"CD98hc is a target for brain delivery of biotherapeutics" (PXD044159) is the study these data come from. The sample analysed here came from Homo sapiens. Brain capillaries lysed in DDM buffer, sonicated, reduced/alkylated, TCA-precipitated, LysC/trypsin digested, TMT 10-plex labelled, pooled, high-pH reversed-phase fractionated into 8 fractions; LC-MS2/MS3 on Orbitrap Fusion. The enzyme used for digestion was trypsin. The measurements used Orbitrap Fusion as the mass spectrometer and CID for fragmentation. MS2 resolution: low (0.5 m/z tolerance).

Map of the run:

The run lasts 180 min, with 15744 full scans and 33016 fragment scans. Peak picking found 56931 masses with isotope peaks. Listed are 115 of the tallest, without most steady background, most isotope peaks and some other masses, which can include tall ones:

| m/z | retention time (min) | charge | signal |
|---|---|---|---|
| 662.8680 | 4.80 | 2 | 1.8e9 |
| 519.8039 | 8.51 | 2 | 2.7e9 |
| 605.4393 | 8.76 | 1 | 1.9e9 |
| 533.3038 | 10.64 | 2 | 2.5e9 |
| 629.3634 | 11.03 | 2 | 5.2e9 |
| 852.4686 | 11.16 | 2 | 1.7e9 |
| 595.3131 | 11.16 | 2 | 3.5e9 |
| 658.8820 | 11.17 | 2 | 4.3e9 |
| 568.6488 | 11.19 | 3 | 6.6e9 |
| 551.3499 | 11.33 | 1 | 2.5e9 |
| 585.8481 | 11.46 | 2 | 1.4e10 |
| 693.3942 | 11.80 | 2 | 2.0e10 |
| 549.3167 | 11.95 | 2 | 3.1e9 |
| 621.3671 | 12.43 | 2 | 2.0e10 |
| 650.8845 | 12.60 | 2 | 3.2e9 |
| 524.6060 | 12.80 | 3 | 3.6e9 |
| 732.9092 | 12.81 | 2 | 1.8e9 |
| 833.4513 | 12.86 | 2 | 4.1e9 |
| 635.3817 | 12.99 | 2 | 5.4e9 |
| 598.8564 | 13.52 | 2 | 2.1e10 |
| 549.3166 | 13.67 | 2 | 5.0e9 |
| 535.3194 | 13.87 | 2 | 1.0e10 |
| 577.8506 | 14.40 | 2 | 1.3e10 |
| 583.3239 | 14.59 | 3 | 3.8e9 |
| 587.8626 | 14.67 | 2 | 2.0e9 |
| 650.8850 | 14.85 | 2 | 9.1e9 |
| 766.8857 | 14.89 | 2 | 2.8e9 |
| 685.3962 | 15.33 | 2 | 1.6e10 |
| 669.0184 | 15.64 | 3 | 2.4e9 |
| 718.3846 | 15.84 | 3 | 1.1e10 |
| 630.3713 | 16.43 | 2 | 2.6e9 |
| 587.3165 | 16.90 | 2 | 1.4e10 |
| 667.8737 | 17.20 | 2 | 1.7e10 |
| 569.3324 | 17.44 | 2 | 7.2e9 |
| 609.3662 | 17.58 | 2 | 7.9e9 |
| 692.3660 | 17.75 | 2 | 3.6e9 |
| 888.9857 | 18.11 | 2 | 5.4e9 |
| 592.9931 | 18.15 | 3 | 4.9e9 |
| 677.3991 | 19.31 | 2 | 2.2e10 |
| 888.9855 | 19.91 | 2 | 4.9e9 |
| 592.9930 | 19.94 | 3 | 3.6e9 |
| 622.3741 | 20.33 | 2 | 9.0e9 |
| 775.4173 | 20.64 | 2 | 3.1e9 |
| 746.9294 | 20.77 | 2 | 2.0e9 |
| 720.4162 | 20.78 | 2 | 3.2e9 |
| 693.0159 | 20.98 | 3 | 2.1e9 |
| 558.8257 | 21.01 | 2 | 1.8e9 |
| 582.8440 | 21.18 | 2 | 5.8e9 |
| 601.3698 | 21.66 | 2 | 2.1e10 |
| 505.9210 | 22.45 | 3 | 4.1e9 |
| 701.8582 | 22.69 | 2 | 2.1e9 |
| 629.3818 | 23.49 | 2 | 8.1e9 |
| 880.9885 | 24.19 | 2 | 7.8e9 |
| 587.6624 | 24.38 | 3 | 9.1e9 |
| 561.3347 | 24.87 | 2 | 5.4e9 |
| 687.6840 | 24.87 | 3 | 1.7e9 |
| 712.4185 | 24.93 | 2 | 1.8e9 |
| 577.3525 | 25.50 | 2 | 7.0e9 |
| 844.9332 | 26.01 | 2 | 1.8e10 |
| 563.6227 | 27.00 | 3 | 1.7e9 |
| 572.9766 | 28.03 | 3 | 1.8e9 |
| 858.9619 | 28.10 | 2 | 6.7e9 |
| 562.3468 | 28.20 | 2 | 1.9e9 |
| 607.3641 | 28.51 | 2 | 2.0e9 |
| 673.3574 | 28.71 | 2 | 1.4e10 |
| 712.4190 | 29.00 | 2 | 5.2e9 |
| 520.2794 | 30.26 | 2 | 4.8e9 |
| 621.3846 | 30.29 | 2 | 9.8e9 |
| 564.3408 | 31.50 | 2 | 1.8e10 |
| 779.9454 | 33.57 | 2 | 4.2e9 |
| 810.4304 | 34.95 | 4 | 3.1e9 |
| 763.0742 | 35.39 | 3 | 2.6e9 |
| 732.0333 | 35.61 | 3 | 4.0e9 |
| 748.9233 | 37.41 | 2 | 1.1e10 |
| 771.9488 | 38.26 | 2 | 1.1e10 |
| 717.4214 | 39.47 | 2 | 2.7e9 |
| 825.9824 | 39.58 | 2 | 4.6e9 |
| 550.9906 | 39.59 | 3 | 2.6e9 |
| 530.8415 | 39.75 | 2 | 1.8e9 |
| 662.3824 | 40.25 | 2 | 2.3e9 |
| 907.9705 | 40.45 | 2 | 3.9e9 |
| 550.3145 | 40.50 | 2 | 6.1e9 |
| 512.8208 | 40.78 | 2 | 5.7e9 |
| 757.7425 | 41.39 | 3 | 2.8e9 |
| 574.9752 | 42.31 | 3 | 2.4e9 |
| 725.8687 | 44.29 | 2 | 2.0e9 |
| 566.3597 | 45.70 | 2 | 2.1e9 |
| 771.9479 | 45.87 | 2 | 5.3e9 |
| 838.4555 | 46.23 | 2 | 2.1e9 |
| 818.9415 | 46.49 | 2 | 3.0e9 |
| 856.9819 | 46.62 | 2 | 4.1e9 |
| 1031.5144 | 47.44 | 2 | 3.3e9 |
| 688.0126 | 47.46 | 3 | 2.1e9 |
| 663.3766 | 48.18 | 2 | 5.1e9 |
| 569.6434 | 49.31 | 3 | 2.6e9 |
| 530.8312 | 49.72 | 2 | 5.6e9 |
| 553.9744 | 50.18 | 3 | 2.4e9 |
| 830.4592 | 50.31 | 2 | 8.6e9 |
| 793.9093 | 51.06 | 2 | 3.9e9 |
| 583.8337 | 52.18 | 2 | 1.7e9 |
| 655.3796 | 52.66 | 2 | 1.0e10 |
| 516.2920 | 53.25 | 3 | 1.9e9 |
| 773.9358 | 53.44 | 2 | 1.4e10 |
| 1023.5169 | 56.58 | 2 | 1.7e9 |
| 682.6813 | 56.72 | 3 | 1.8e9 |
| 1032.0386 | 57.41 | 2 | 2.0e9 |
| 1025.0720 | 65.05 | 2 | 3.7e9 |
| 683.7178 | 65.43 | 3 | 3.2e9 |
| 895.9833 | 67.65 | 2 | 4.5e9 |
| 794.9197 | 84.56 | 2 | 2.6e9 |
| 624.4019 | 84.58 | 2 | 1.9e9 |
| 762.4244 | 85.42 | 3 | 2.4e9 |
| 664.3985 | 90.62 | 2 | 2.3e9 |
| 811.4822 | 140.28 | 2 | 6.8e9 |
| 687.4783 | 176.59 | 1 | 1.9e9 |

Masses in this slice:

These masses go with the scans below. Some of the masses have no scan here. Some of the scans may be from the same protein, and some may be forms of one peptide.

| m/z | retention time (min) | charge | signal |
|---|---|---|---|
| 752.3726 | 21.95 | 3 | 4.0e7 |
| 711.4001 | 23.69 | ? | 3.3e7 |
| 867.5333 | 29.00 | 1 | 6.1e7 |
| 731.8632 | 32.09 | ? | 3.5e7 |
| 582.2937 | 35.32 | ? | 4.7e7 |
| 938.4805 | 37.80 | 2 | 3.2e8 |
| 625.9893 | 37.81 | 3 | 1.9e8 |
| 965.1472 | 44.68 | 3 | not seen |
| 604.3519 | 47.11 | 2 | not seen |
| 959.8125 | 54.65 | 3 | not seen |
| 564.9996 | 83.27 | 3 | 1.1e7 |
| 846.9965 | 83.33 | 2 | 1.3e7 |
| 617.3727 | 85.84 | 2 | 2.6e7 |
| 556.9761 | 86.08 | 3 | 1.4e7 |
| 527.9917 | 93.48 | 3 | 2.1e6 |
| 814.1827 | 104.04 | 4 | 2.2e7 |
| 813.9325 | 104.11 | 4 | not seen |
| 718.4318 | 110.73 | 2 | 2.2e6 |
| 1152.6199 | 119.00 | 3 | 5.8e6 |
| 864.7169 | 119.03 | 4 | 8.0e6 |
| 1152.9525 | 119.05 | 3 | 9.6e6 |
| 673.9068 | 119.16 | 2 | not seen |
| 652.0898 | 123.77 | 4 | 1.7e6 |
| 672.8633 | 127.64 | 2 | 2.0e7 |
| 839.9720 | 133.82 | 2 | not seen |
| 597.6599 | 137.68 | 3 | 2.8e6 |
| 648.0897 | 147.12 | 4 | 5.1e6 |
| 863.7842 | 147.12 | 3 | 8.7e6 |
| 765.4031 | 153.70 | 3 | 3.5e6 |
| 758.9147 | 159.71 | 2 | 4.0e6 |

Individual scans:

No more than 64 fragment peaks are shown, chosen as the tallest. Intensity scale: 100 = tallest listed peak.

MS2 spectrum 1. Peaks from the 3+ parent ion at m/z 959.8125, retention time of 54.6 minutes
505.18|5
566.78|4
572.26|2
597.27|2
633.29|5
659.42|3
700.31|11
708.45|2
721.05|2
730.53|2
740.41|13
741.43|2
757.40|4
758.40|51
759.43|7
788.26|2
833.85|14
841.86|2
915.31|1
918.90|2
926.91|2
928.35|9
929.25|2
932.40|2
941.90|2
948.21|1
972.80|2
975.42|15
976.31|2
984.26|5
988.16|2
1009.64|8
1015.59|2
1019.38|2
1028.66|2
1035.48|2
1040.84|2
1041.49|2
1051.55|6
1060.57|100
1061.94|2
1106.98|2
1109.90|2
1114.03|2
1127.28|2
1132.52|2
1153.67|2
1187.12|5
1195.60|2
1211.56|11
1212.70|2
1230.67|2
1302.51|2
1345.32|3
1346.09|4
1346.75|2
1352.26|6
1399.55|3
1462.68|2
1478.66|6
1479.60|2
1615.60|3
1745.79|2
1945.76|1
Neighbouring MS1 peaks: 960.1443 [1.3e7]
Labelled peaks: 505.18: y5, 633.29: y7 +GA, 1132.52: y12, 566.78: y12^2, 1302.51: y14 +P[Oxidation]G, 1399.55: y15 +P, 700.31: y15^2, 833.85: y18^2 +PP[Oxidation]G, 975.42: y21^2 +P[Oxidation]P[Oxidation]G, 1060.57: y23^2 +P[Oxidation]G, 1153.67: y25^2 +SV, 572.26: b3 +[TMT6plex]-QTI, 659.42: b4 +S, 758.40: b5 +V, 928.35: b7 +P[Oxidation]G, 1041.49: b8 +P[Oxidation], 1211.56: b10 +P[Oxidation]G, 1478.66: b13 +PP[Oxidation]G, 1745.79: b16 +PP[Oxidation]G, 1187.12: b23^2, 1352.26: b27^2, 1051.55: y23-H2O^2, 740.41: b5-H2O, 1114.03: b21-H2O^2, 741.43: b5-H2O 13C, 759.43: b5 13C, 929.25: b7 13C, 1212.70: b10 13C, 1479.60: b13 13C
Interpretation: [TMT6plex]-QTISVP[Oxidation]GP[Oxidation]P[Oxidation]GPP[Oxidation]GPP[Oxidation]GPP[Oxidation]GTMGASSGVR (less likely, 35%)
Protein: Collagen alpha-1(XVIII) chain (COL18A1, P39060), if the peptide is right

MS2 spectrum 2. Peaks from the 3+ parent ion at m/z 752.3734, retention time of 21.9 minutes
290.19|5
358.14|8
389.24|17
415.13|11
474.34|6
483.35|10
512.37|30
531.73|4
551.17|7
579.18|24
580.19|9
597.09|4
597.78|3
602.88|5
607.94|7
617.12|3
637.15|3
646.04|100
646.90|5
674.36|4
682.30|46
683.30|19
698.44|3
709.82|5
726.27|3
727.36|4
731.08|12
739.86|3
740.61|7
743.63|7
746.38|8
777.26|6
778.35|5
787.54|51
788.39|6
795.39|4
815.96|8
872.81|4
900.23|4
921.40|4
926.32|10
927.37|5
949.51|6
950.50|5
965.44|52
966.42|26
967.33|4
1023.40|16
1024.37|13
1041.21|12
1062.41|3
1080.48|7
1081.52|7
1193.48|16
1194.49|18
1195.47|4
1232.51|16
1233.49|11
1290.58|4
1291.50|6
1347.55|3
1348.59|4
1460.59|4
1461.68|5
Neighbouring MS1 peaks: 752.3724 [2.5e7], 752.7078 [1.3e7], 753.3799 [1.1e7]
Labelled peaks: 579.18: y5, 290.19: y5^2, 726.27: y6 +F, 926.32: y8 +P[Oxidation]S, 1023.40: y9 +P, 1080.48: y10 +G, 1193.48: y11 +P[Oxidation], 1290.58: y12 +P, 646.04: y12^2, 1347.55: y13 +G, 674.36: y13^2, 1460.59: y14 +P[Oxidation], 731.08: y14^2, 787.54: y15^2 +P[Oxidation], 815.96: y16^2 +G, 949.51: y19^2 +GPP[Oxidation], 358.14: b1 +[TMT6plex]-Q, 415.13: b2 +G, 682.30: b5 +PP[Oxidation]G, 965.44: b8 +P[Oxidation]P[Oxidation]G, 483.35: b8^2, 1062.41: b9 +P, 1232.51: b11 +P[Oxidation]G, 1041.21: b19^2, 777.26: b6-H2O, 512.37: y9^2 or b3, 746.38: p-H2O^3, 580.19: y5 13C, 683.30: b5 13C, 927.37: y8 13C, 966.42: b8 13C, 1233.49: b11 13C
Interpretation: [TMT6plex]-QGPP[Oxidation]GP[Oxidation]P[Oxidation]GPP[Oxidation]GPP[Oxidation]SFP[Oxidation]GPHR (about even, 60%); alternatively [TMT6plex]-QGPP[Oxidation]GP[Oxidation]P[Oxidation]GPP[Oxidation]GP[Oxidation]PSFP[Oxidation]GPHR (less likely, 10%)
Protein: Collagen alpha-1(XVIII) chain (COL18A1, P39060), if the peptide is right

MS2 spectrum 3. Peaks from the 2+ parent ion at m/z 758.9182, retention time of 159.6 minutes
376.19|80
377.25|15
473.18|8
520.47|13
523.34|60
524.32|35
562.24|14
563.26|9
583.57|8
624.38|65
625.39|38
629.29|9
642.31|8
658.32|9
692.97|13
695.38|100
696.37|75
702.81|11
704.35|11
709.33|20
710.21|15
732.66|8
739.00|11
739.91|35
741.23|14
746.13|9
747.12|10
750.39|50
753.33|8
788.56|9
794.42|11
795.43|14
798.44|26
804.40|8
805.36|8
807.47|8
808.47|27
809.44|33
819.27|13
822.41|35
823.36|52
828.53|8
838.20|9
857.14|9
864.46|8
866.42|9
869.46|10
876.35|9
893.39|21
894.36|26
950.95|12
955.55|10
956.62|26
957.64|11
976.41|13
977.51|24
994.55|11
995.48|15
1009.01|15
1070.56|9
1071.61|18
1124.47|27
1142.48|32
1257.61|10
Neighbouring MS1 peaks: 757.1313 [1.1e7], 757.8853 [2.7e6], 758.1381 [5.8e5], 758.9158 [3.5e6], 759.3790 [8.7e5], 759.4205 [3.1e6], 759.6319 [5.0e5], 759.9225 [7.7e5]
Labelled peaks: 376.19: y1 +K[TMT6plex], 523.34: y2 +F, 624.38: y3 +T, 695.38: y4 +A, 808.47: y5 +I, 955.55: y6 +F, 1070.56: y7 +D, 562.24: b5, 709.33: b6 +F, 822.41: b7 +I, 893.39: b8 +A, 994.55: b9 +T, 804.40: b7-H2O, 976.41: b9-H2O, 794.42: a7, 377.25: y1 13C
Interpretation: IFGEDFIATFK[TMT6plex] (almost certain, 99%)
Protein: Heat shock 70 kDa protein 12B (HSPA12B, Q96MM6)

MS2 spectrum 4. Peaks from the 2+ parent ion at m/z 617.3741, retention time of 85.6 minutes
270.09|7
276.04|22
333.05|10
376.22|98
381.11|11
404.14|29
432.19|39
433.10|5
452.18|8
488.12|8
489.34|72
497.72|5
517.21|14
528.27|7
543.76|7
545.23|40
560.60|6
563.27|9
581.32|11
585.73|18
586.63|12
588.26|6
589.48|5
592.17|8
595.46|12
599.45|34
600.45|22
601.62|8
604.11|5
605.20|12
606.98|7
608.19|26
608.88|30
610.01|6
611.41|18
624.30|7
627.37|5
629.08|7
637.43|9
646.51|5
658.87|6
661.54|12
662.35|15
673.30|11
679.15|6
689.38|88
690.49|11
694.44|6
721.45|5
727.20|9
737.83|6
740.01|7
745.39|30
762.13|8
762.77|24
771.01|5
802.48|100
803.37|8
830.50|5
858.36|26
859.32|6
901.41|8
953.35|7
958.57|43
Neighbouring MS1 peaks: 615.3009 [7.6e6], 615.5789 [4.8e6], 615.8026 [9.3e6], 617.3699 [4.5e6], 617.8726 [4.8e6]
Labelled peaks: 376.22: y1 +K[TMT6plex], 489.34: y2 +L, 689.38: y4 +AE, 802.48: y5 +I, 901.41: y6 +V, 958.57: y7 +G, 543.76: y8^2 +Q, 276.04: b2 +FQ, 333.05: b3 +G, 432.19: b4 +V, 545.23: b5 +I, 745.39: b7 +AE, 858.36: b8 +L, 528.27: b5-NH3, 404.14: a4, 588.26: a6, 608.19: p-H2O^2, 433.10: b4 13C, 690.49: y4 13C, 803.37: y5 13C, 859.32: b8 13C
Interpretation: FQGVIAELK[TMT6plex] (almost certain, 99%)
Protein: Collagen alpha-1(XVIII) chain (COL18A1, P39060)

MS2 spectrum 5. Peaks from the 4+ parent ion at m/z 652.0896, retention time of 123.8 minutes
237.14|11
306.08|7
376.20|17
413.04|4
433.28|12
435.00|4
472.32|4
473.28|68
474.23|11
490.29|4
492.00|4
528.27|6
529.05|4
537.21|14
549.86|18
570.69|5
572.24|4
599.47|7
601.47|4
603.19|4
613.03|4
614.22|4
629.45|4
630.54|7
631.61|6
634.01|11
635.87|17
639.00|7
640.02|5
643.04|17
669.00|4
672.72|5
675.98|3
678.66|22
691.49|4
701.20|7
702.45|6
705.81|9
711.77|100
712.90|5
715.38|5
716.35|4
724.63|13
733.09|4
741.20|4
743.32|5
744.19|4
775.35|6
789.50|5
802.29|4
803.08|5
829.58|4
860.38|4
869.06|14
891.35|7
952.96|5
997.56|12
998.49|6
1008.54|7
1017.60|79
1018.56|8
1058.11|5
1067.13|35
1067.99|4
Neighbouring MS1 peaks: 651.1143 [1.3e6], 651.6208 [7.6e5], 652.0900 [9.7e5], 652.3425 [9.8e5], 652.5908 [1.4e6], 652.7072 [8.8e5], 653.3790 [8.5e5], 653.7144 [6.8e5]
Labelled peaks: 376.20: y1 +K[TMT6plex], 473.28: y2 +P, 237.14: y2^2, 572.24: y3 +V, 537.21: b5, 570.69: b10^2, 672.72: b12^2 +GF, 869.06: b16^2, 1017.60: b19^2 +PAE, 1067.13: b20^2 +V, 474.23: y2 13C
Interpretation: LNDGHFM[Oxidation]PVLGFGTYAPAEVPK[TMT6plex] (more likely than not, 70%); alternatively LNDGHFMP[Oxidation]VLGFGTYAPAEVPK[TMT6plex] (less likely, 30%)
Protein: Aldo-keto reductase family 1 member C1 (AKR1C1, Q04828) (or a close relative)

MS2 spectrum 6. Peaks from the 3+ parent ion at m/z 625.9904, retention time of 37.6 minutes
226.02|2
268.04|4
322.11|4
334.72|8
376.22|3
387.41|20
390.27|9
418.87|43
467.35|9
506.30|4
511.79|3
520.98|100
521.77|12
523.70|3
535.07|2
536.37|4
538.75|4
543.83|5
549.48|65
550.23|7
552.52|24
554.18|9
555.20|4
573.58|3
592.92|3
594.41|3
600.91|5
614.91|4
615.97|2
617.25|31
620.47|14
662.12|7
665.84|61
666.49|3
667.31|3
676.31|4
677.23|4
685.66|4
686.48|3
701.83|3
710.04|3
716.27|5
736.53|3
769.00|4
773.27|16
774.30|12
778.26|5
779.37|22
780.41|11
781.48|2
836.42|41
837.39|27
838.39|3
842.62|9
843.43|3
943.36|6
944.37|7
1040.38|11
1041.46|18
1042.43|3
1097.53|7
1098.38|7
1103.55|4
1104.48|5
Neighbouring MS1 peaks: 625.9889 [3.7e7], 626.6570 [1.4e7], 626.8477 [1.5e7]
Labelled peaks: 322.11: y2 +FR, 506.30: y4 +PS, 676.31: y6 +P[Oxidation]G, 773.27: y7 +P, 387.41: y7^2, 943.36: y9 +P[Oxidation]G, 1040.38: y10 +P, 520.98: y10^2, 1097.53: y11 +G, 549.48: y11^2, 554.18: b4, 779.37: b6 +PQ, 390.27: b6^2, 836.42: b7 +G, 418.87: b7^2, 467.35: b8^2 +P, 523.70: b9^2 +P[Oxidation], 1103.55: b10 +G, 552.52: b10^2, 600.91: b11^2 +P, 555.20: b4 13C, 780.41: b6 13C, 837.39: b7 13C
Interpretation: [TMT6plex]-GPP[Oxidation]GPQGPP[Oxidation]GPP[Oxidation]GPSFR (more likely than not, 70%)
Protein: Collagen alpha-1(XVIII) chain (COL18A1, P39060), if the peptide is right

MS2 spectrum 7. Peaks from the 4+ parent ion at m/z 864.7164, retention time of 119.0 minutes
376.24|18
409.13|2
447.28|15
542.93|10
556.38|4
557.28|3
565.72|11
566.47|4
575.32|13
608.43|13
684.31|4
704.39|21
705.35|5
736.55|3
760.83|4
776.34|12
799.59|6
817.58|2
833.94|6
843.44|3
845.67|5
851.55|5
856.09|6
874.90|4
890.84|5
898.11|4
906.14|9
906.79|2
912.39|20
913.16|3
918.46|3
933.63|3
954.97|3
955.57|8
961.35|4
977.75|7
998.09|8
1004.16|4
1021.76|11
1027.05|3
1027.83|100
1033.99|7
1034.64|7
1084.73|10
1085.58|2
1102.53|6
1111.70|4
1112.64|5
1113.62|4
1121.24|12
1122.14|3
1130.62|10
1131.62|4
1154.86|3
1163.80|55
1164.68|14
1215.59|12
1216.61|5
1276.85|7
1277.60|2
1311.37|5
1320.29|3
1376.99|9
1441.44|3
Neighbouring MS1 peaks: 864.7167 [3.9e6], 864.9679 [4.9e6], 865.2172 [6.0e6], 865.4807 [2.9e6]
Labelled peaks: 376.24: y1 +K[TMT6plex], 447.28: y2 +A, 575.32: y3 +Q, 704.39: y4 +E, 817.58: y5 +I, 1130.62: y8 +PES, 565.72: y8^2, 1121.24: y18^2, 1102.53: b9, 1215.59: b10 +I, 608.43: b10^2, 1033.99: b17^2, 1084.73: b18^2 +T, 1163.80: b20^2 +GT, 1276.85: b22^2 +PE, 1320.29: b23^2 +S, 1376.99: b24^2 +I, 1441.44: b25^2 +E, 1027.83: b27^3 +QA, 556.38: a3, 843.44: a6, 705.35: y4 13C, 1131.62: y8 13C, 1216.61: b10 13C
Interpretation: [TMT6plex]-IQIASESSGIPERPC[Carbamidomethyl]VLTGTPESIEQAK[TMT6plex] (almost certain, 99%)
Protein: Far upstream element-binding protein 3 (FUBP3, Q96I24)

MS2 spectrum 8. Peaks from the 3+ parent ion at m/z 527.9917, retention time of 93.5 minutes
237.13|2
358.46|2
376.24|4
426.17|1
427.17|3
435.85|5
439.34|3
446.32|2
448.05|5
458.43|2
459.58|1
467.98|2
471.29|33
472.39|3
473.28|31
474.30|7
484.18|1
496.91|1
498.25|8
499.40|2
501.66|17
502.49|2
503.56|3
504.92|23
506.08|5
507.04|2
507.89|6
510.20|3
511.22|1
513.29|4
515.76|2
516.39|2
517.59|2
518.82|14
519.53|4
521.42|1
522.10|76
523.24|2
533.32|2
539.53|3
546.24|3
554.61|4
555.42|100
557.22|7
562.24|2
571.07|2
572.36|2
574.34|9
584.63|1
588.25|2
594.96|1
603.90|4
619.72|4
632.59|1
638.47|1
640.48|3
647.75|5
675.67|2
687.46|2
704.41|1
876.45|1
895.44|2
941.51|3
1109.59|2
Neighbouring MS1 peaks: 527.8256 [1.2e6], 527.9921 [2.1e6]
Labelled peaks: 376.24: y1 +K[TMT6plex], 473.28: y2 +P, 574.34: y3 +T, 640.48: b4, 895.44: b7 +PSA, 504.92: b8^2 +L, 555.42: b9^2 +T, 557.22: y3-NH3, 439.34: b7-H2O^2, 522.10: p-H2O^3, 474.30: y2 13C
Interpretation: [TMT6plex]-EIPAPSALTPK[TMT6plex] (almost certain, 99%)
Protein: Plasma membrane calcium-transporting ATPase 3 (ATP2B3, Q16720)

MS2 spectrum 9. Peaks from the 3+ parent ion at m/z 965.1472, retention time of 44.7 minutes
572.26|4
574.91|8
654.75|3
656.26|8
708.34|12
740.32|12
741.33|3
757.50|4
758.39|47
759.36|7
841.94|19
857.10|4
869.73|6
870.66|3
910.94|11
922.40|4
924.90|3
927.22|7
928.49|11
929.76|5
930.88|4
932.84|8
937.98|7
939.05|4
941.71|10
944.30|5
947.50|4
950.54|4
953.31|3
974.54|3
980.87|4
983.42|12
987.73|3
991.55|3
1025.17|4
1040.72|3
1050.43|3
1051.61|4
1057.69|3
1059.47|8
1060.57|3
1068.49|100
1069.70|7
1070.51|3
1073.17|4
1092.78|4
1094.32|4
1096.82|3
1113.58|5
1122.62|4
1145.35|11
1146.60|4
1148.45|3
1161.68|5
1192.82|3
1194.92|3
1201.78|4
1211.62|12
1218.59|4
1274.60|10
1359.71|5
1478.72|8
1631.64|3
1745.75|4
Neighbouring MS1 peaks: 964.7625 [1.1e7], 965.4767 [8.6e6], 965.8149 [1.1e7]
Labelled peaks: 1148.45: y12, 708.34: y15^2 +PP[Oxidation]G, 841.94: y18^2 +PP[Oxidation]G, 983.42: y21^2 +P[Oxidation]P[Oxidation]G, 1068.49: y23^2 +P[Oxidation]G, 1161.68: y25^2 +SV, 572.26: b3 +[TMT6plex]-QTI, 758.39: b5 +SV, 928.49: b7 +P[Oxidation]G, 1211.62: b10 +P[Oxidation]P[Oxidation]G, 1478.72: b13 +PP[Oxidation]G, 1057.69: b20^2, 1059.47: y23-H2O^2, 740.32: b5-H2O or b13^2, 759.36: b5 13C
Interpretation: [TMT6plex]-QTISVP[Oxidation]GP[Oxidation]P[Oxidation]GPP[Oxidation]GPP[Oxidation]GPP[Oxidation]GTM[Oxidation]GASSGVR (less likely, 30%)
Protein: Collagen alpha-1(XVIII) chain (COL18A1, P39060), if the peptide is right

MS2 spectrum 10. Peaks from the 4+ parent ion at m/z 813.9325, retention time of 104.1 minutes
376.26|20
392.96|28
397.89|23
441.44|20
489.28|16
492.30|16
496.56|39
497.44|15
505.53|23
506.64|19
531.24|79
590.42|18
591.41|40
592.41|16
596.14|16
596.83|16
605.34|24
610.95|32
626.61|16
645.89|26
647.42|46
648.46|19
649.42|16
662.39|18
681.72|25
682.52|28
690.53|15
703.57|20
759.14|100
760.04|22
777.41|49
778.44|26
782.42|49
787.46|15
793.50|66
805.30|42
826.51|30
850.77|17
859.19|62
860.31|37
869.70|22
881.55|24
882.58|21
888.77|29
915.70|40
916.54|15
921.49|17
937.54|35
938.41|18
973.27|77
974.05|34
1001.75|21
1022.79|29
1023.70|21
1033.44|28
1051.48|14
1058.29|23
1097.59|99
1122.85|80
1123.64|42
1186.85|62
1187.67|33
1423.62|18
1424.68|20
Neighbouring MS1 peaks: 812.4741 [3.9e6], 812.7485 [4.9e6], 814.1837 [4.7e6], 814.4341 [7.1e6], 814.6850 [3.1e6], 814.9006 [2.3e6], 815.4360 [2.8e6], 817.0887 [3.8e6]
Labelled peaks: 376.26: y1 +K[TMT6plex], 489.28: y2 +L, 590.42: y3 +T, 647.42: y4 +G, 881.55: y6 +PH, 441.44: y6^2, 505.53: y7^2 +Q, 626.61: y9^2 +LE, 690.53: y10^2 +Q, 759.14: y11^2 +H, 859.19: y13^2 +TV, 915.70: y14^2 +L, 610.95: y14^3, 973.27: y15^2 +D, 1022.79: y16^2 +V, 826.51: y21^3, 921.49: y24^3 +VAD, 492.30: b2 +[TMT6plex]-YV, 591.41: b3 +V, 662.39: b4 +A, 777.41: b5 +D, 1051.48: b8 +C[Carbamidomethyl]GG, 1423.62: b12, 1001.75: b17^2, 1058.29: b18^2 +L, 1122.85: b19^2 +E, 1186.85: b20^2 +Q, 1033.44: b8-H2O, 937.54: b6 or b16^2, 592.41: b3 13C, 648.46: y4 13C, 778.44: b5 13C, 1424.68: b12 13C
Interpretation: [TMT6plex]-YVVADC[Carbamidomethyl]GGGTVDLTVHQLEQPHGTLK[TMT6plex] (almost certain, 99%)
Protein: Heat shock 70 kDa protein 12B (HSPA12B, Q96MM6)

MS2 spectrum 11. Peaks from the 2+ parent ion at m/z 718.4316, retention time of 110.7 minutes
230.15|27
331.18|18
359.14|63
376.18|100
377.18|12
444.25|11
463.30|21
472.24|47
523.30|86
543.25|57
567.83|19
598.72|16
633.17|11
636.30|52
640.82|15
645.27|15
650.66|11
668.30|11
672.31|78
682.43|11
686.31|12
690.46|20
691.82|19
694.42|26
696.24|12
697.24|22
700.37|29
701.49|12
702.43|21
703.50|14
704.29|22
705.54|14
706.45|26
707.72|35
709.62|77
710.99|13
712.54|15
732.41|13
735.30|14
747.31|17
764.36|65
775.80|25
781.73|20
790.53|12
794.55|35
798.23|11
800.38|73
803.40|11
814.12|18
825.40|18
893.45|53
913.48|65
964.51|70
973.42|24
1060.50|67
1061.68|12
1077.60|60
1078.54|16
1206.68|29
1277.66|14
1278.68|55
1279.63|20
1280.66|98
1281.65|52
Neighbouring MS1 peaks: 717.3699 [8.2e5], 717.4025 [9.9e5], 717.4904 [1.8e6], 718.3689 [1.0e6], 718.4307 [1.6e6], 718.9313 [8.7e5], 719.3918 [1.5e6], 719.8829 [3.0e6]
Labelled peaks: 376.18: y1 +K[TMT6plex], 523.30: y2 +F, 636.30: y3 +L, 764.36: y4 +Q, 893.45: y5 +E, 964.51: y6 +A, 1077.60: y7 +L, 359.14: b1 +[TMT6plex]-E, 472.24: b2 +L, 543.25: b3 +A, 672.31: b4 +E, 800.38: b5 +Q, 913.48: b6 +L, 1060.50: b7 +F, 331.18: a1, 444.25: a2, 709.62: p-H2O^2, 377.18: y1 13C, 1061.68: b7 13C, 1078.54: y7 13C
Interpretation: [TMT6plex]-ELAEQLFK[TMT6plex] (almost certain, 99%)
Protein: Myotubularin-related protein 13 (SBF2, Q86WG5)

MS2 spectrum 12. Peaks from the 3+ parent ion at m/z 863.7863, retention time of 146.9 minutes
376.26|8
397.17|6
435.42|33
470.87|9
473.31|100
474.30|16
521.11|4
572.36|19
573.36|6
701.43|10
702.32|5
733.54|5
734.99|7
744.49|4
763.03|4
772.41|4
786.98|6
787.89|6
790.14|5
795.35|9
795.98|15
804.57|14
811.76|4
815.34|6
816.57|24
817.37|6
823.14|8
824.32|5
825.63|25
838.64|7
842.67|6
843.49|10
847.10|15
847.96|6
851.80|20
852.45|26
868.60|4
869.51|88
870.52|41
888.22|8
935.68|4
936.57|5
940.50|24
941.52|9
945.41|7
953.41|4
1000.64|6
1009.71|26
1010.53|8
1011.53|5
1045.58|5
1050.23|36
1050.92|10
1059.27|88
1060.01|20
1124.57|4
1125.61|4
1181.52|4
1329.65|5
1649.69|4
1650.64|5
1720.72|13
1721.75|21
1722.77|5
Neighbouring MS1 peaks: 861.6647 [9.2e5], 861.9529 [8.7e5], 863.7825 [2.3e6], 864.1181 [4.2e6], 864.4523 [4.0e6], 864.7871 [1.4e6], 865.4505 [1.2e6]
Labelled peaks: 376.26: y1 +K[TMT6plex], 473.31: y2 +P, 572.36: y3 +V, 701.43: y4 +E, 772.41: y5 +A, 869.51: y6 +P, 435.42: y6^2, 940.50: y7 +A, 470.87: y7^2, 733.54: y12^2, 790.14: y13^2 +L, 888.22: y15^2 +PV, 953.41: y16^2 +M, 815.34: b7, 1124.57: b10 +PVL, 1181.52: b11 +G, 1649.69: b15, 825.63: b15^2, 1720.72: b16 +A, 1009.71: b19^2 +PAE, 1059.27: b20^2 +V, 734.99: b14-H2O^2, 816.57: b15-H2O^2, 851.80: b16-H2O^2, 1000.64: b19-H2O^2, 1050.23: b20-H2O^2, 852.45: y6-NH3 or b16-NH3^2, 474.30: y2 13C, 573.36: y3 13C, 702.32: y4 13C, 870.52: y6 13C, 941.52: y7 13C, 1650.64: b15 13C
Interpretation: LNDGHFMPVLGFGTYAPAEVPK[TMT6plex] (almost certain, 99%)
Protein: Aldo-keto reductase family 1 member C1 (AKR1C1, Q04828) (or a close relative)

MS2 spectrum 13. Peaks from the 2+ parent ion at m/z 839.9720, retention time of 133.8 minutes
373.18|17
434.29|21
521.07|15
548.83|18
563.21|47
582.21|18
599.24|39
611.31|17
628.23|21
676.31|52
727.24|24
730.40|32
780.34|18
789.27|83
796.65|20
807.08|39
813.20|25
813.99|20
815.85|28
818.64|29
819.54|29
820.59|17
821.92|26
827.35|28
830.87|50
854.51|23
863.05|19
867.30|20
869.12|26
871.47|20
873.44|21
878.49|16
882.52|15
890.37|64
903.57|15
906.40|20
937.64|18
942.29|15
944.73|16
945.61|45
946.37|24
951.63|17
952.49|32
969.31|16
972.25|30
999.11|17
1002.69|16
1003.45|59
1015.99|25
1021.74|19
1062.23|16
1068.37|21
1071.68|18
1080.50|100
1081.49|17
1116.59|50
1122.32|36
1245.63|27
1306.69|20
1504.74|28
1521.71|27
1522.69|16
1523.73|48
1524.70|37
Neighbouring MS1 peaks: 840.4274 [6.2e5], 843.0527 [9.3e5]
Labelled peaks: 373.18: y3 +VVR, 599.24: y5 +PE, 727.24: y6 +Q, 890.37: y7 +Y, 1003.45: y8 +L, 1116.59: y9 +L, 1245.63: y10 +E, 434.29: b2 +[TMT6plex]-GF, 563.21: b3 +E, 676.31: b4 +L, 789.27: b5 +L, 952.49: b6 +Y, 1080.50: b7 +Q, 1306.69: b9 +PE, 1504.74: b11 +VV, 582.21: y5-NH3, 830.87: p-H2O^2, 1081.49: b7 13C
Interpretation: [TMT6plex]-GFELLYQPEVVR (almost certain, 99%)
Protein: Splicing regulator ARVCF (ARVCF, O00192)

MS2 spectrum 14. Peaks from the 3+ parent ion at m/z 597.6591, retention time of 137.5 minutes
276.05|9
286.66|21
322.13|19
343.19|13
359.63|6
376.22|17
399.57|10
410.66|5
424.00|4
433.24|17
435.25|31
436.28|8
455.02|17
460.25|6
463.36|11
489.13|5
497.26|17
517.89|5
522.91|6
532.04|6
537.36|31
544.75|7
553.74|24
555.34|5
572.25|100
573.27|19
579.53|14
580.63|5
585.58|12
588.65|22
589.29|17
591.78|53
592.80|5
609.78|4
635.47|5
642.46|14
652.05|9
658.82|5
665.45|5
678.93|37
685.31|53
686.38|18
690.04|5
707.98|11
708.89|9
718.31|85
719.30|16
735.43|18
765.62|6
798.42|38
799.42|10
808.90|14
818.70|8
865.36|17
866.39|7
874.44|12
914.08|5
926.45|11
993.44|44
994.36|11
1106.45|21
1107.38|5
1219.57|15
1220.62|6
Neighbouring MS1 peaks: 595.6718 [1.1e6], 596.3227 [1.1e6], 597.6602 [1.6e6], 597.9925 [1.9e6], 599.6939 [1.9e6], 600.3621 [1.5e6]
Labelled peaks: 322.13: y2 +FR, 435.25: y3 +I, 572.25: y4 +H, 286.66: y4^2, 685.31: y5 +L, 343.19: y5^2, 798.42: y6 +L, 399.57: y6^2, 926.45: y7 +Q, 537.36: y8^2 +F, 460.25: b2 +[TMT6plex]-TE, 589.29: b3 +E, 718.31: b4 +E, 359.63: b4^2, 865.36: b5 +F, 993.44: b6 +Q, 497.26: b6^2, 1106.45: b7 +L, 553.74: b7^2, 1219.57: b8 +L, 678.93: b9^2 +H, 735.43: b10^2 +I, 808.90: b11^2 +F, 555.34: y4-NH3, 544.75: b7-H2O^2, 591.78: p-H2O^3, 436.28: y3 13C, 573.27: y4 13C, 686.38: y5 13C, 719.30: b4 13C, 799.42: y6 13C, 866.39: b5 13C, 994.36: b6 13C, 1107.38: b7 13C, 1220.62: b8 13C
Interpretation: [TMT6plex]-TEEEFQLLHIFR (almost certain, 99%)
Protein: NLR family member X1 (NLRX1, Q86UT6)

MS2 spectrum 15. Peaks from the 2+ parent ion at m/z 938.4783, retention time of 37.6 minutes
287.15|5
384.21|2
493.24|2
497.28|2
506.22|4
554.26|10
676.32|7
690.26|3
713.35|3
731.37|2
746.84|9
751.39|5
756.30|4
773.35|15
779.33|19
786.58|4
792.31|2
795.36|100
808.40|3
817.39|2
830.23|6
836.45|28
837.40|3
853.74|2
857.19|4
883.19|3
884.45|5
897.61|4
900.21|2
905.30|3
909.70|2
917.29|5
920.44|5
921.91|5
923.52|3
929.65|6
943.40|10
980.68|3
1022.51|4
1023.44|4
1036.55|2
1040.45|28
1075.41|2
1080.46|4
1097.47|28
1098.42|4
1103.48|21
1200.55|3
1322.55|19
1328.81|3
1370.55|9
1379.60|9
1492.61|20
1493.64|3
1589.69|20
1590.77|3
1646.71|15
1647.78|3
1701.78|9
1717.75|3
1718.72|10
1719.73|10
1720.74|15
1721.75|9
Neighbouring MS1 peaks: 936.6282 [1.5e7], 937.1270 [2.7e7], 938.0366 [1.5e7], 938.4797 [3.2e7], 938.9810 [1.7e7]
Labelled peaks: 506.22: y4, 676.32: y6 +P[Oxidation]G, 773.35: y7 +P, 830.23: y8 +G, 943.40: y9 +P[Oxidation], 1040.45: y10 +P, 1097.47: y11 +G, 1322.55: y13 +PQ, 1379.60: y14 +G, 690.26: y14^2, 1492.61: y15 +P[Oxidation], 746.84: y15^2, 1589.69: y16 +P, 795.36: y16^2, 287.15: b1 +[TMT6plex]-G, 384.21: b2 +P, 497.28: b3 +P[Oxidation], 554.26: b4 +G, 779.33: b6 +PQ, 836.45: b7 +G, 1103.48: b10 +PP[Oxidation]G, 1200.55: b11 +P, 1370.55: b13 +P[Oxidation]G, 1701.78: b16 +PSF, 756.30: y7-NH3, 1022.51: y10-H2O, 1023.44: y10-NH3, 1080.46: y11-NH3, 751.39: a6, 808.40: a7, 1075.41: a10, 929.65: p-H2O^2, 837.40: b7 13C, 1098.42: y11 13C, 1493.64: y15 13C, 1590.77: y16 13C
Interpretation: [TMT6plex]-GPP[Oxidation]GPQGPP[Oxidation]GPP[Oxidation]GPSFR (more likely than not, 75%)
Protein: Collagen alpha-1(XVIII) chain (COL18A1, P39060), if the peptide is right

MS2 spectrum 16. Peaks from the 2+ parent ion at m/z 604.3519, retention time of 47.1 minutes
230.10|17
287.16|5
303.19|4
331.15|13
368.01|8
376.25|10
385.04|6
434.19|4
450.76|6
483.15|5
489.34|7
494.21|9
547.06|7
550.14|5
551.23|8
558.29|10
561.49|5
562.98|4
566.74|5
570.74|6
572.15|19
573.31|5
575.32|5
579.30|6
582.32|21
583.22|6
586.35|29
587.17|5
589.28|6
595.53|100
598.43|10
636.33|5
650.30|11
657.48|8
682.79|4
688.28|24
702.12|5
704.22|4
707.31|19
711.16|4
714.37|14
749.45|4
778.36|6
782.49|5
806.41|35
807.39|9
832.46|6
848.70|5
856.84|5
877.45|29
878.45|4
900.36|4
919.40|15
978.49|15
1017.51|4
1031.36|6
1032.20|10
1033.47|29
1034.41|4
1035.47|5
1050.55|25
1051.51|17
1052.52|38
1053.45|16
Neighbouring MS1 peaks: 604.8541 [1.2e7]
Labelled peaks: 558.29: y5, 657.48: y6 +V, 714.37: y7 +G, 877.45: y8 +Y, 331.15: b1 +[TMT6plex]-T, 494.21: b2 +Y, 551.23: b3 +G, 650.30: b4 +V, 707.31: b5 +G, 806.41: b6 +V, 919.40: b7 +L, 1033.47: b8 +N, 303.19: a1, 778.36: a6, 595.53: p-H2O^2, 807.39: b6 13C, 878.45: y8 13C, 1034.41: b8 13C
Interpretation: [TMT6plex]-TYGVGVLNR (almost certain, 99%)
Protein: Heat shock 70 kDa protein 12B (HSPA12B, Q96MM6) (or a close relative)

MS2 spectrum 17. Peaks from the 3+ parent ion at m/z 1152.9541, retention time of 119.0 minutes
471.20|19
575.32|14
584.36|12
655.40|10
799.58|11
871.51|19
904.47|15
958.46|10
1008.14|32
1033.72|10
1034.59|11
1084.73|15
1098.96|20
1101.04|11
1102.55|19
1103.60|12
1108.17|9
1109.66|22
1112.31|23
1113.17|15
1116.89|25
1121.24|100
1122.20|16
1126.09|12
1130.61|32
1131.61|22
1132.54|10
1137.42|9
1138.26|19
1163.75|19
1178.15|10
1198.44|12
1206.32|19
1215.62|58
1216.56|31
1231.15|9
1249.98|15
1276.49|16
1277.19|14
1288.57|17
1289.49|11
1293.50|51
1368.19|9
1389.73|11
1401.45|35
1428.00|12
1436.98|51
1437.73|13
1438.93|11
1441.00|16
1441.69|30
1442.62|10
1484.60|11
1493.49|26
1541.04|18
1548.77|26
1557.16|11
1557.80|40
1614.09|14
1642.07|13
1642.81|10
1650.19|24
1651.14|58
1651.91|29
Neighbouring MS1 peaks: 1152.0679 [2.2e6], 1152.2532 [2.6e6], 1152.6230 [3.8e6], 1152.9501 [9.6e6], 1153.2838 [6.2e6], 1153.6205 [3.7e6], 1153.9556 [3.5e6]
Labelled peaks: 575.32: y3 +QAK[TMT6plex], 904.47: y6 +SIE, 1130.61: y8 +PE, 1288.57: y10 +GT, 1389.73: y11 +T, 1008.14: y16^2, 1121.24: y18^2 +PE, 1206.32: y20^2 +GI, 1293.50: y22^2 +SS, 1401.45: y24^2 +SE, 1436.98: y25^2 +A, 1493.49: y26^2 +I, 1557.80: y27^2 +Q, 471.20: b2 +[TMT6plex]-IQ, 584.36: b3 +I, 655.40: b4 +A, 871.51: b6 +SE, 958.46: b7 +S, 1102.55: b9 +SG, 1215.62: b10 +I, 1441.69: b12 +PE, 799.58: b13^2 +R, 1084.73: b18^2, 1163.75: b20^2 +GT, 1276.49: b22^2 +PE, 1541.04: b27^2, 1103.60: b9 13C, 1131.61: y8 13C, 1216.56: b10 13C, 1289.49: y10 13C, 1442.62: b12 13C
Interpretation: [TMT6plex]-IQIASESSGIPERPC[Carbamidomethyl]VLTGTPESIEQAK[TMT6plex] picked at isotope +1 (highly likely, 90%)
Protein: Far upstream element-binding protein 3 (FUBP3, Q96I24)

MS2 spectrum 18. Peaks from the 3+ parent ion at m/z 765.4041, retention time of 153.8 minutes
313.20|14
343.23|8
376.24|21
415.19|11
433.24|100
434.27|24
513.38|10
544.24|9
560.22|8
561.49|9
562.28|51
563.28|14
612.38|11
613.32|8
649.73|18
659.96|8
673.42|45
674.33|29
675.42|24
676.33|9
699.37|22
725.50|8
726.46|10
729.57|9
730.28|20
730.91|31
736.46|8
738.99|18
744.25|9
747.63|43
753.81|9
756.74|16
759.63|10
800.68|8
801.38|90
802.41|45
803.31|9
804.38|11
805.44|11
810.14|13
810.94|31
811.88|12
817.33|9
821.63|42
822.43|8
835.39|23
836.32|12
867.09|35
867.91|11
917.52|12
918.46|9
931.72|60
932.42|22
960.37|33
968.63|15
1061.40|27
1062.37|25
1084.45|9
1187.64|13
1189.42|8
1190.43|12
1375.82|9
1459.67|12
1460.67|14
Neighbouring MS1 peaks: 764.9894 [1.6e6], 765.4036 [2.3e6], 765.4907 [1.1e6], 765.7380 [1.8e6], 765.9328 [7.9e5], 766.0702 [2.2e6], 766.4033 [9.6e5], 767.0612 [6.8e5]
Labelled peaks: 376.24: y1 +K[TMT6plex], 433.24: y2 +G, 562.28: y3 +E, 675.42: y4 +L, 835.39: y5 +C[Carbamidomethyl], 747.63: y11^2, 560.22: b3 +[TMT6plex]-C[Carbamidomethyl]GI, 673.42: b4 +I, 801.38: b5 +Q, 1084.45: b8 +PGE, 1459.67: b11 +DFL, 730.28: b11^2, 867.09: b13^2 +C[Carbamidomethyl]L, 931.72: b14^2 +E, 960.37: b15^2 +G, 415.19: y2-H2O, 544.24: y3-H2O, 759.63: p-H2O^3, 434.27: y2 13C, 563.28: y3 13C, 676.33: y4 13C, 802.41: b5 13C, 836.32: y5 13C
Interpretation: [TMT6plex]-C[Carbamidomethyl]GIIQPGEDFLC[Carbamidomethyl]LEGK[TMT6plex] (almost certain, 99%)
Protein: Plasma membrane calcium-transporting ATPase 3 (ATP2B3, Q16720)

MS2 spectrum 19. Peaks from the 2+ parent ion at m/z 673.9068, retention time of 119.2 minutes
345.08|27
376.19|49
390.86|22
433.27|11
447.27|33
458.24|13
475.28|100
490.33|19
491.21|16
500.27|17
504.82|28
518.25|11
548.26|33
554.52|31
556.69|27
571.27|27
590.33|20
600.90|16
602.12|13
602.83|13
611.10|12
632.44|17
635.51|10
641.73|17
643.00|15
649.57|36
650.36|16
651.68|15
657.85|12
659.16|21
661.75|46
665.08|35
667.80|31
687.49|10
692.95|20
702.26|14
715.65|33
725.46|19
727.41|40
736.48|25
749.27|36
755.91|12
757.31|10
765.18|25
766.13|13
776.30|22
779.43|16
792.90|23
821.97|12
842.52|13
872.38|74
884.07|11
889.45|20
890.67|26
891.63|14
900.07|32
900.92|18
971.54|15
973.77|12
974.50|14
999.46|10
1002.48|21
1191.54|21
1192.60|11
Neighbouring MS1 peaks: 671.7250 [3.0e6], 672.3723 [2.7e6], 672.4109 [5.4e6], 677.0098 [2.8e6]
Labelled peaks: 376.19: y1 +K[TMT6plex], 475.28: y2 +V, 590.33: y3 +D, 776.30: y4 +W, 889.45: y5 +L, 1002.48: y6 +I, 345.08: b1 +[TMT6plex]-D, 458.24: b2 +I, 571.27: b3 +L, 757.31: b4 +W, 872.38: b5 +D, 971.54: b6 +V, 665.08: p-H2O^2
Interpretation: [TMT6plex]-DILWDVK[TMT6plex] (almost certain, 99%)
Protein: Leucine--tRNA ligase, mitochondrial (LARS2, Q15031)

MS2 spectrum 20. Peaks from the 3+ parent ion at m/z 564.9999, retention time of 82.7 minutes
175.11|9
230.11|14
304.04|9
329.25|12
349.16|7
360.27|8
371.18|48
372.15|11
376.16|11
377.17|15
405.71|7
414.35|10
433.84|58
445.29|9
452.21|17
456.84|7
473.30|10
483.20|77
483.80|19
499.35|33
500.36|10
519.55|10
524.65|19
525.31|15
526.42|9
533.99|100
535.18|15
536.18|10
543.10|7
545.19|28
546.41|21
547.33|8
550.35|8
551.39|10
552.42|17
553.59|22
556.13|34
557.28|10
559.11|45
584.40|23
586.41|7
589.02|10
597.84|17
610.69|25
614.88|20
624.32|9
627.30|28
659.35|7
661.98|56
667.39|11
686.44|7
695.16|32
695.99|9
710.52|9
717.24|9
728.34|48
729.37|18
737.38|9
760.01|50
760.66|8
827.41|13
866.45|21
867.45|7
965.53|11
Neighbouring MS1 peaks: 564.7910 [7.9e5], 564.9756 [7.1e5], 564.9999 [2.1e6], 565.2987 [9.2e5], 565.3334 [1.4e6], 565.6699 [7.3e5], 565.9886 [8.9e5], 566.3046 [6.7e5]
Labelled peaks: 175.11: y1 +R, 371.18: y3 +PV, 499.35: y4 +Q, 627.30: y5 +Q, 728.34: y6 +T, 827.41: y7 +V, 414.35: y7^2, 329.25: b1 +[TMT6plex]-V, 624.32: b4 +PPT, 737.38: b5 +L, 866.45: b6 +E, 433.84: b6^2, 965.53: b7 +V, 483.20: b7^2, 533.99: b8^2 +T, 597.84: b9^2 +Q, 661.98: b10^2 +Q, 710.52: b11^2 +P, 760.01: b12^2 +V, 589.02: b9-H2O^2, 559.11: p-H2O^3, 372.15: y3 13C, 500.36: y4 13C, 729.37: y6 13C, 867.45: b6 13C
Interpretation: [TMT6plex]-VPPTLEVTQQPVR (almost certain, 99%)
Protein: Tyrosine-protein phosphatase non-receptor type substrate 1 (SIRPA, P78324) (or a close relative)

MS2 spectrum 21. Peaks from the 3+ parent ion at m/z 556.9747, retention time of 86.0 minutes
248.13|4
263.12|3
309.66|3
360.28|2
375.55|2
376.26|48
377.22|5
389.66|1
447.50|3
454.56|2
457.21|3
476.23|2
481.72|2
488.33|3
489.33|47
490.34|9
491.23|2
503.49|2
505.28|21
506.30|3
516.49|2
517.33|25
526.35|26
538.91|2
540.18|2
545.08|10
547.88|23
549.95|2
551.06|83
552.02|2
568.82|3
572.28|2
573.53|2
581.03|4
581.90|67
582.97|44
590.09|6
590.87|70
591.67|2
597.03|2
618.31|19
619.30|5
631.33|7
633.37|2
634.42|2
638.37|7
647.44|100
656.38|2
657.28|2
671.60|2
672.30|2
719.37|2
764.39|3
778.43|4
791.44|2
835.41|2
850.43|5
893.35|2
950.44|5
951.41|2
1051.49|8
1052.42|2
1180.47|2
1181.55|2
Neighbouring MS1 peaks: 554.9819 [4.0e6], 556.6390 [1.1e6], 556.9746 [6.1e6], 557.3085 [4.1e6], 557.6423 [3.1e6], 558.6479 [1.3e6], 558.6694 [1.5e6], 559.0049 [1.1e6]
Labelled peaks: 376.26: y1 +K[TMT6plex], 489.33: y2 +I, 618.31: y3 +E, 309.66: y3^2, 631.33: b4, 778.43: b5 +F, 835.41: b6 +G, 950.44: b7 +D, 1051.49: b8 +T, 526.35: b8^2, 1180.47: b9 +E, 590.87: b9^2, 647.44: b10^2 +I, 517.33: b8-H2O^2, 581.90: b9-H2O^2, 638.37: b10-H2O^2, 551.06: p-H2O^3, 377.22: y1 13C, 490.34: y2 13C, 619.30: y3 13C, 951.41: b7 13C, 1052.42: b8 13C, 1181.55: b9 13C
Interpretation: [TMT6plex]-AAMQFGDTEIK[TMT6plex] (almost certain, 99%)
Protein: Heat shock 70 kDa protein 12B (HSPA12B, Q96MM6)

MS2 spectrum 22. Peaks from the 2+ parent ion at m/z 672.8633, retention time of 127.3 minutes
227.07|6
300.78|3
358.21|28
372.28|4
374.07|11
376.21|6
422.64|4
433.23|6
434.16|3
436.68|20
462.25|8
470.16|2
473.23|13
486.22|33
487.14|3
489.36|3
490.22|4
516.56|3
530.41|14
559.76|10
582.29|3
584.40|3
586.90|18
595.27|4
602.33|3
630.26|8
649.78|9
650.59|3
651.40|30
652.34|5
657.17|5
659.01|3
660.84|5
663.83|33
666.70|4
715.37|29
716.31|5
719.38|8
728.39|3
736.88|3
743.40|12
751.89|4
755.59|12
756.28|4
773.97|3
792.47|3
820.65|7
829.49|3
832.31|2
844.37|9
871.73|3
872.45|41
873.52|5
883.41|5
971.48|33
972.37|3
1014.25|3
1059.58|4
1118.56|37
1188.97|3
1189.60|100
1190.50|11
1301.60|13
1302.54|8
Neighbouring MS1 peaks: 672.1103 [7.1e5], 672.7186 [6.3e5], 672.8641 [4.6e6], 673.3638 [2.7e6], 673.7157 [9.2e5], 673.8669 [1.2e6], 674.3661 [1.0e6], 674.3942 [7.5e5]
Labelled peaks: 227.07: y2 +AH, 374.07: y3 +F, 473.23: y4 +V, 715.37: y6 +LE, 358.21: y6^2, 883.41: y8 +PA, 462.25: b2 +[TMT6plex]-TM, 630.26: b4 +PA, 743.40: b5 +L, 872.45: b6 +E, 971.48: b7 +V, 1118.56: b8 +F, 1189.60: b9 +A, 844.37: a6, 663.83: p-H2O^2, 716.31: y6 13C, 873.52: b6 13C, 972.37: b7 13C, 1190.50: b9 13C
Interpretation: [TMT6plex]-TMPALEVFAH (almost certain, 99%)
Protein: Heat shock 70 kDa protein 12B (HSPA12B, Q96MM6)

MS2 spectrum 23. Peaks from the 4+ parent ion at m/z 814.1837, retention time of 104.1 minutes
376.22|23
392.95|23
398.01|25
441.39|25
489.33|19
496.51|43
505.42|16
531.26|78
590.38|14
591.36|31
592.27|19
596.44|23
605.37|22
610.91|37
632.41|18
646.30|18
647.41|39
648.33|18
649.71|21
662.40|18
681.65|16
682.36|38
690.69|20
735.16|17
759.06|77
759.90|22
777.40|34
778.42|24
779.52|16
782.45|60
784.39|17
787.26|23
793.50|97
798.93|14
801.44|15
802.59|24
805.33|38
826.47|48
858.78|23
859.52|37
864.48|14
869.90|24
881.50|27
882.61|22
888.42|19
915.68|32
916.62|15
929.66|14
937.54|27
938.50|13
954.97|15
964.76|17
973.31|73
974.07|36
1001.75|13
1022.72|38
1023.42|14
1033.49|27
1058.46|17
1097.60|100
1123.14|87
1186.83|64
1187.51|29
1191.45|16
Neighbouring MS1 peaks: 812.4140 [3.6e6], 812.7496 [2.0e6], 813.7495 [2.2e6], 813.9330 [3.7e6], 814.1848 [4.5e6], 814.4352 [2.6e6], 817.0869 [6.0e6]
Labelled peaks: 376.22: y1 +K[TMT6plex], 489.33: y2 +L, 590.38: y3 +T, 647.41: y4 +G, 784.39: y5 +H, 392.95: y5^2, 881.50: y6 +P, 441.39: y6^2, 505.42: y7^2 +Q, 759.06: y11^2, 915.68: y14^2 +LTV, 610.91: y14^3, 973.31: y15^2 +D, 1022.72: y16^2 +V, 682.36: y16^3, 826.47: y21^3, 591.36: b3 +[TMT6plex]-YVV, 662.40: b4 +A, 777.40: b5 +D, 1001.75: b17^2, 1186.83: b20^2 +LEQ, 1033.49: b8-H2O, 864.48: y6-NH3 or y22^3, 888.42: y23^3 or b23^3, 937.54: b6 or b16^2, 648.33: y4 13C
Interpretation: [TMT6plex]-YVVADC[Carbamidomethyl]GGGTVDLTVHQLEQPHGTLK[TMT6plex] picked at isotope +1 (more likely than not, 80%); alternatively [TMT6plex]-YVVADC[Carbamidomethyl]GGGTVDLTVHQ[Deamidated]LEQPHGTLK[TMT6plex] (less likely, 10%)
Protein: Heat shock 70 kDa protein 12B (HSPA12B, Q96MM6)

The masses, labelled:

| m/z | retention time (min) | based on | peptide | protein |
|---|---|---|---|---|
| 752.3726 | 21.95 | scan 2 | [TMT6plex]-QGPP[Oxidation]GP[Oxidation]P[Oxidation]GPP[Oxidation]GPP[Oxidation]SFP[Oxidation]GPHR (uncertain) | COL18A1, if the peptide is right |
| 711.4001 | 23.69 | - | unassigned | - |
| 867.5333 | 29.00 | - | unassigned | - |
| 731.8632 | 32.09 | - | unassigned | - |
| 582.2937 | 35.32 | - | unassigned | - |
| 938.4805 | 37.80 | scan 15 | [TMT6plex]-GPP[Oxidation]GPQGPP[Oxidation]GPP[Oxidation]GPSFR (uncertain) | COL18A1, if the peptide is right |
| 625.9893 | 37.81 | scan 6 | [TMT6plex]-GPP[Oxidation]GPQGPP[Oxidation]GPP[Oxidation]GPSFR (uncertain) | COL18A1, if the peptide is right |
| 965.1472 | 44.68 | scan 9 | [TMT6plex]-QTISVP[Oxidation]GP[Oxidation]P[Oxidation]GPP[Oxidation]GPP[Oxidation]GPP[Oxidation]GTM[Oxidation]GASSGVR (only a guess) | COL18A1, if the peptide is right |
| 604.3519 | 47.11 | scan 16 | [TMT6plex]-TYGVGVLNR | HSPA12B (or a close relative) |
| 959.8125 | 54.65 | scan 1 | [TMT6plex]-QTISVP[Oxidation]GP[Oxidation]P[Oxidation]GPP[Oxidation]GPP[Oxidation]GPP[Oxidation]GTMGASSGVR (only a guess) | COL18A1, if the peptide is right |
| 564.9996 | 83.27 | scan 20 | [TMT6plex]-VPPTLEVTQQPVR | SIRPA (or a close relative) |
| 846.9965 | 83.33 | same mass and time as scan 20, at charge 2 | [TMT6plex]-VPPTLEVTQQPVR | SIRPA (or a close relative) |
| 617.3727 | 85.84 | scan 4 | FQGVIAELK[TMT6plex] | COL18A1 |
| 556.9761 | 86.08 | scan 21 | [TMT6plex]-AAMQFGDTEIK[TMT6plex] | HSPA12B |
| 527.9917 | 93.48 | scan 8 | [TMT6plex]-EIPAPSALTPK[TMT6plex] | ATP2B3 |
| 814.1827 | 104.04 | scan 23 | [TMT6plex]-YVVADC[Carbamidomethyl]GGGTVDLTVHQLEQPHGTLK[TMT6plex] picked at isotope +1 (uncertain) | HSPA12B |
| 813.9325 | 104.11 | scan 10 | [TMT6plex]-YVVADC[Carbamidomethyl]GGGTVDLTVHQLEQPHGTLK[TMT6plex] | HSPA12B |
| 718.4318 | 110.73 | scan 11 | [TMT6plex]-ELAEQLFK[TMT6plex] | SBF2 |
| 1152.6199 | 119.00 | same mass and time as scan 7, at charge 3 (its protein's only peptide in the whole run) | [TMT6plex]-IQIASESSGIPERPC[Carbamidomethyl]VLTGTPESIEQAK[TMT6plex] | FUBP3 (rests on one peptide) |
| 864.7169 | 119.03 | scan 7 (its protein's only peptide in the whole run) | [TMT6plex]-IQIASESSGIPERPC[Carbamidomethyl]VLTGTPESIEQAK[TMT6plex] | FUBP3 (rests on one peptide) |
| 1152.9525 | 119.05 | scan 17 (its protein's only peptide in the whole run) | [TMT6plex]-IQIASESSGIPERPC[Carbamidomethyl]VLTGTPESIEQAK[TMT6plex] picked at isotope +1 | FUBP3 (rests on one peptide) |
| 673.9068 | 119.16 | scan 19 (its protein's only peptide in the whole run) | [TMT6plex]-DILWDVK[TMT6plex] | LARS2 (rests on one peptide) |
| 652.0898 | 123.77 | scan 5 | LNDGHFM[Oxidation]PVLGFGTYAPAEVPK[TMT6plex] (site uncertain) | AKR1C1 (or a close relative) |
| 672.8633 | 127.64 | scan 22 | [TMT6plex]-TMPALEVFAH | HSPA12B |
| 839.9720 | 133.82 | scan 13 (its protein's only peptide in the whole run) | [TMT6plex]-GFELLYQPEVVR | ARVCF (rests on one peptide) |
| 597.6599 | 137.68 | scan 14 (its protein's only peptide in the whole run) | [TMT6plex]-TEEEFQLLHIFR | NLRX1 (rests on one peptide) |
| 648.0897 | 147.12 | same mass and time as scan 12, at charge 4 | LNDGHFMPVLGFGTYAPAEVPK[TMT6plex] | AKR1C1 (or a close relative) |
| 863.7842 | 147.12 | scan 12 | LNDGHFMPVLGFGTYAPAEVPK[TMT6plex] | AKR1C1 (or a close relative) |
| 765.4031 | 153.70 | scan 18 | [TMT6plex]-C[Carbamidomethyl]GIIQPGEDFLC[Carbamidomethyl]LEGK[TMT6plex] | ATP2B3 |
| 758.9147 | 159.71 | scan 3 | IFGEDFIATFK[TMT6plex] | HSPA12B |

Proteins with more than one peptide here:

- Scans 3, 10, 16, 21, 22 and 23: 5 peptides of Heat shock 70 kDa protein 12B (HSPA12B, Q96MM6). These scans cover residues 166-175, 316-341, 367-377, 542-550 and 655-665 of its 686 residues. 1 of the peptides could also come from a close relative.
- Scans 8 and 18: 2 peptides of Plasma membrane calcium-transporting ATPase 3 (ATP2B3, Q16720). These scans cover residues 497-507 and 719-734 of its 1220 residues.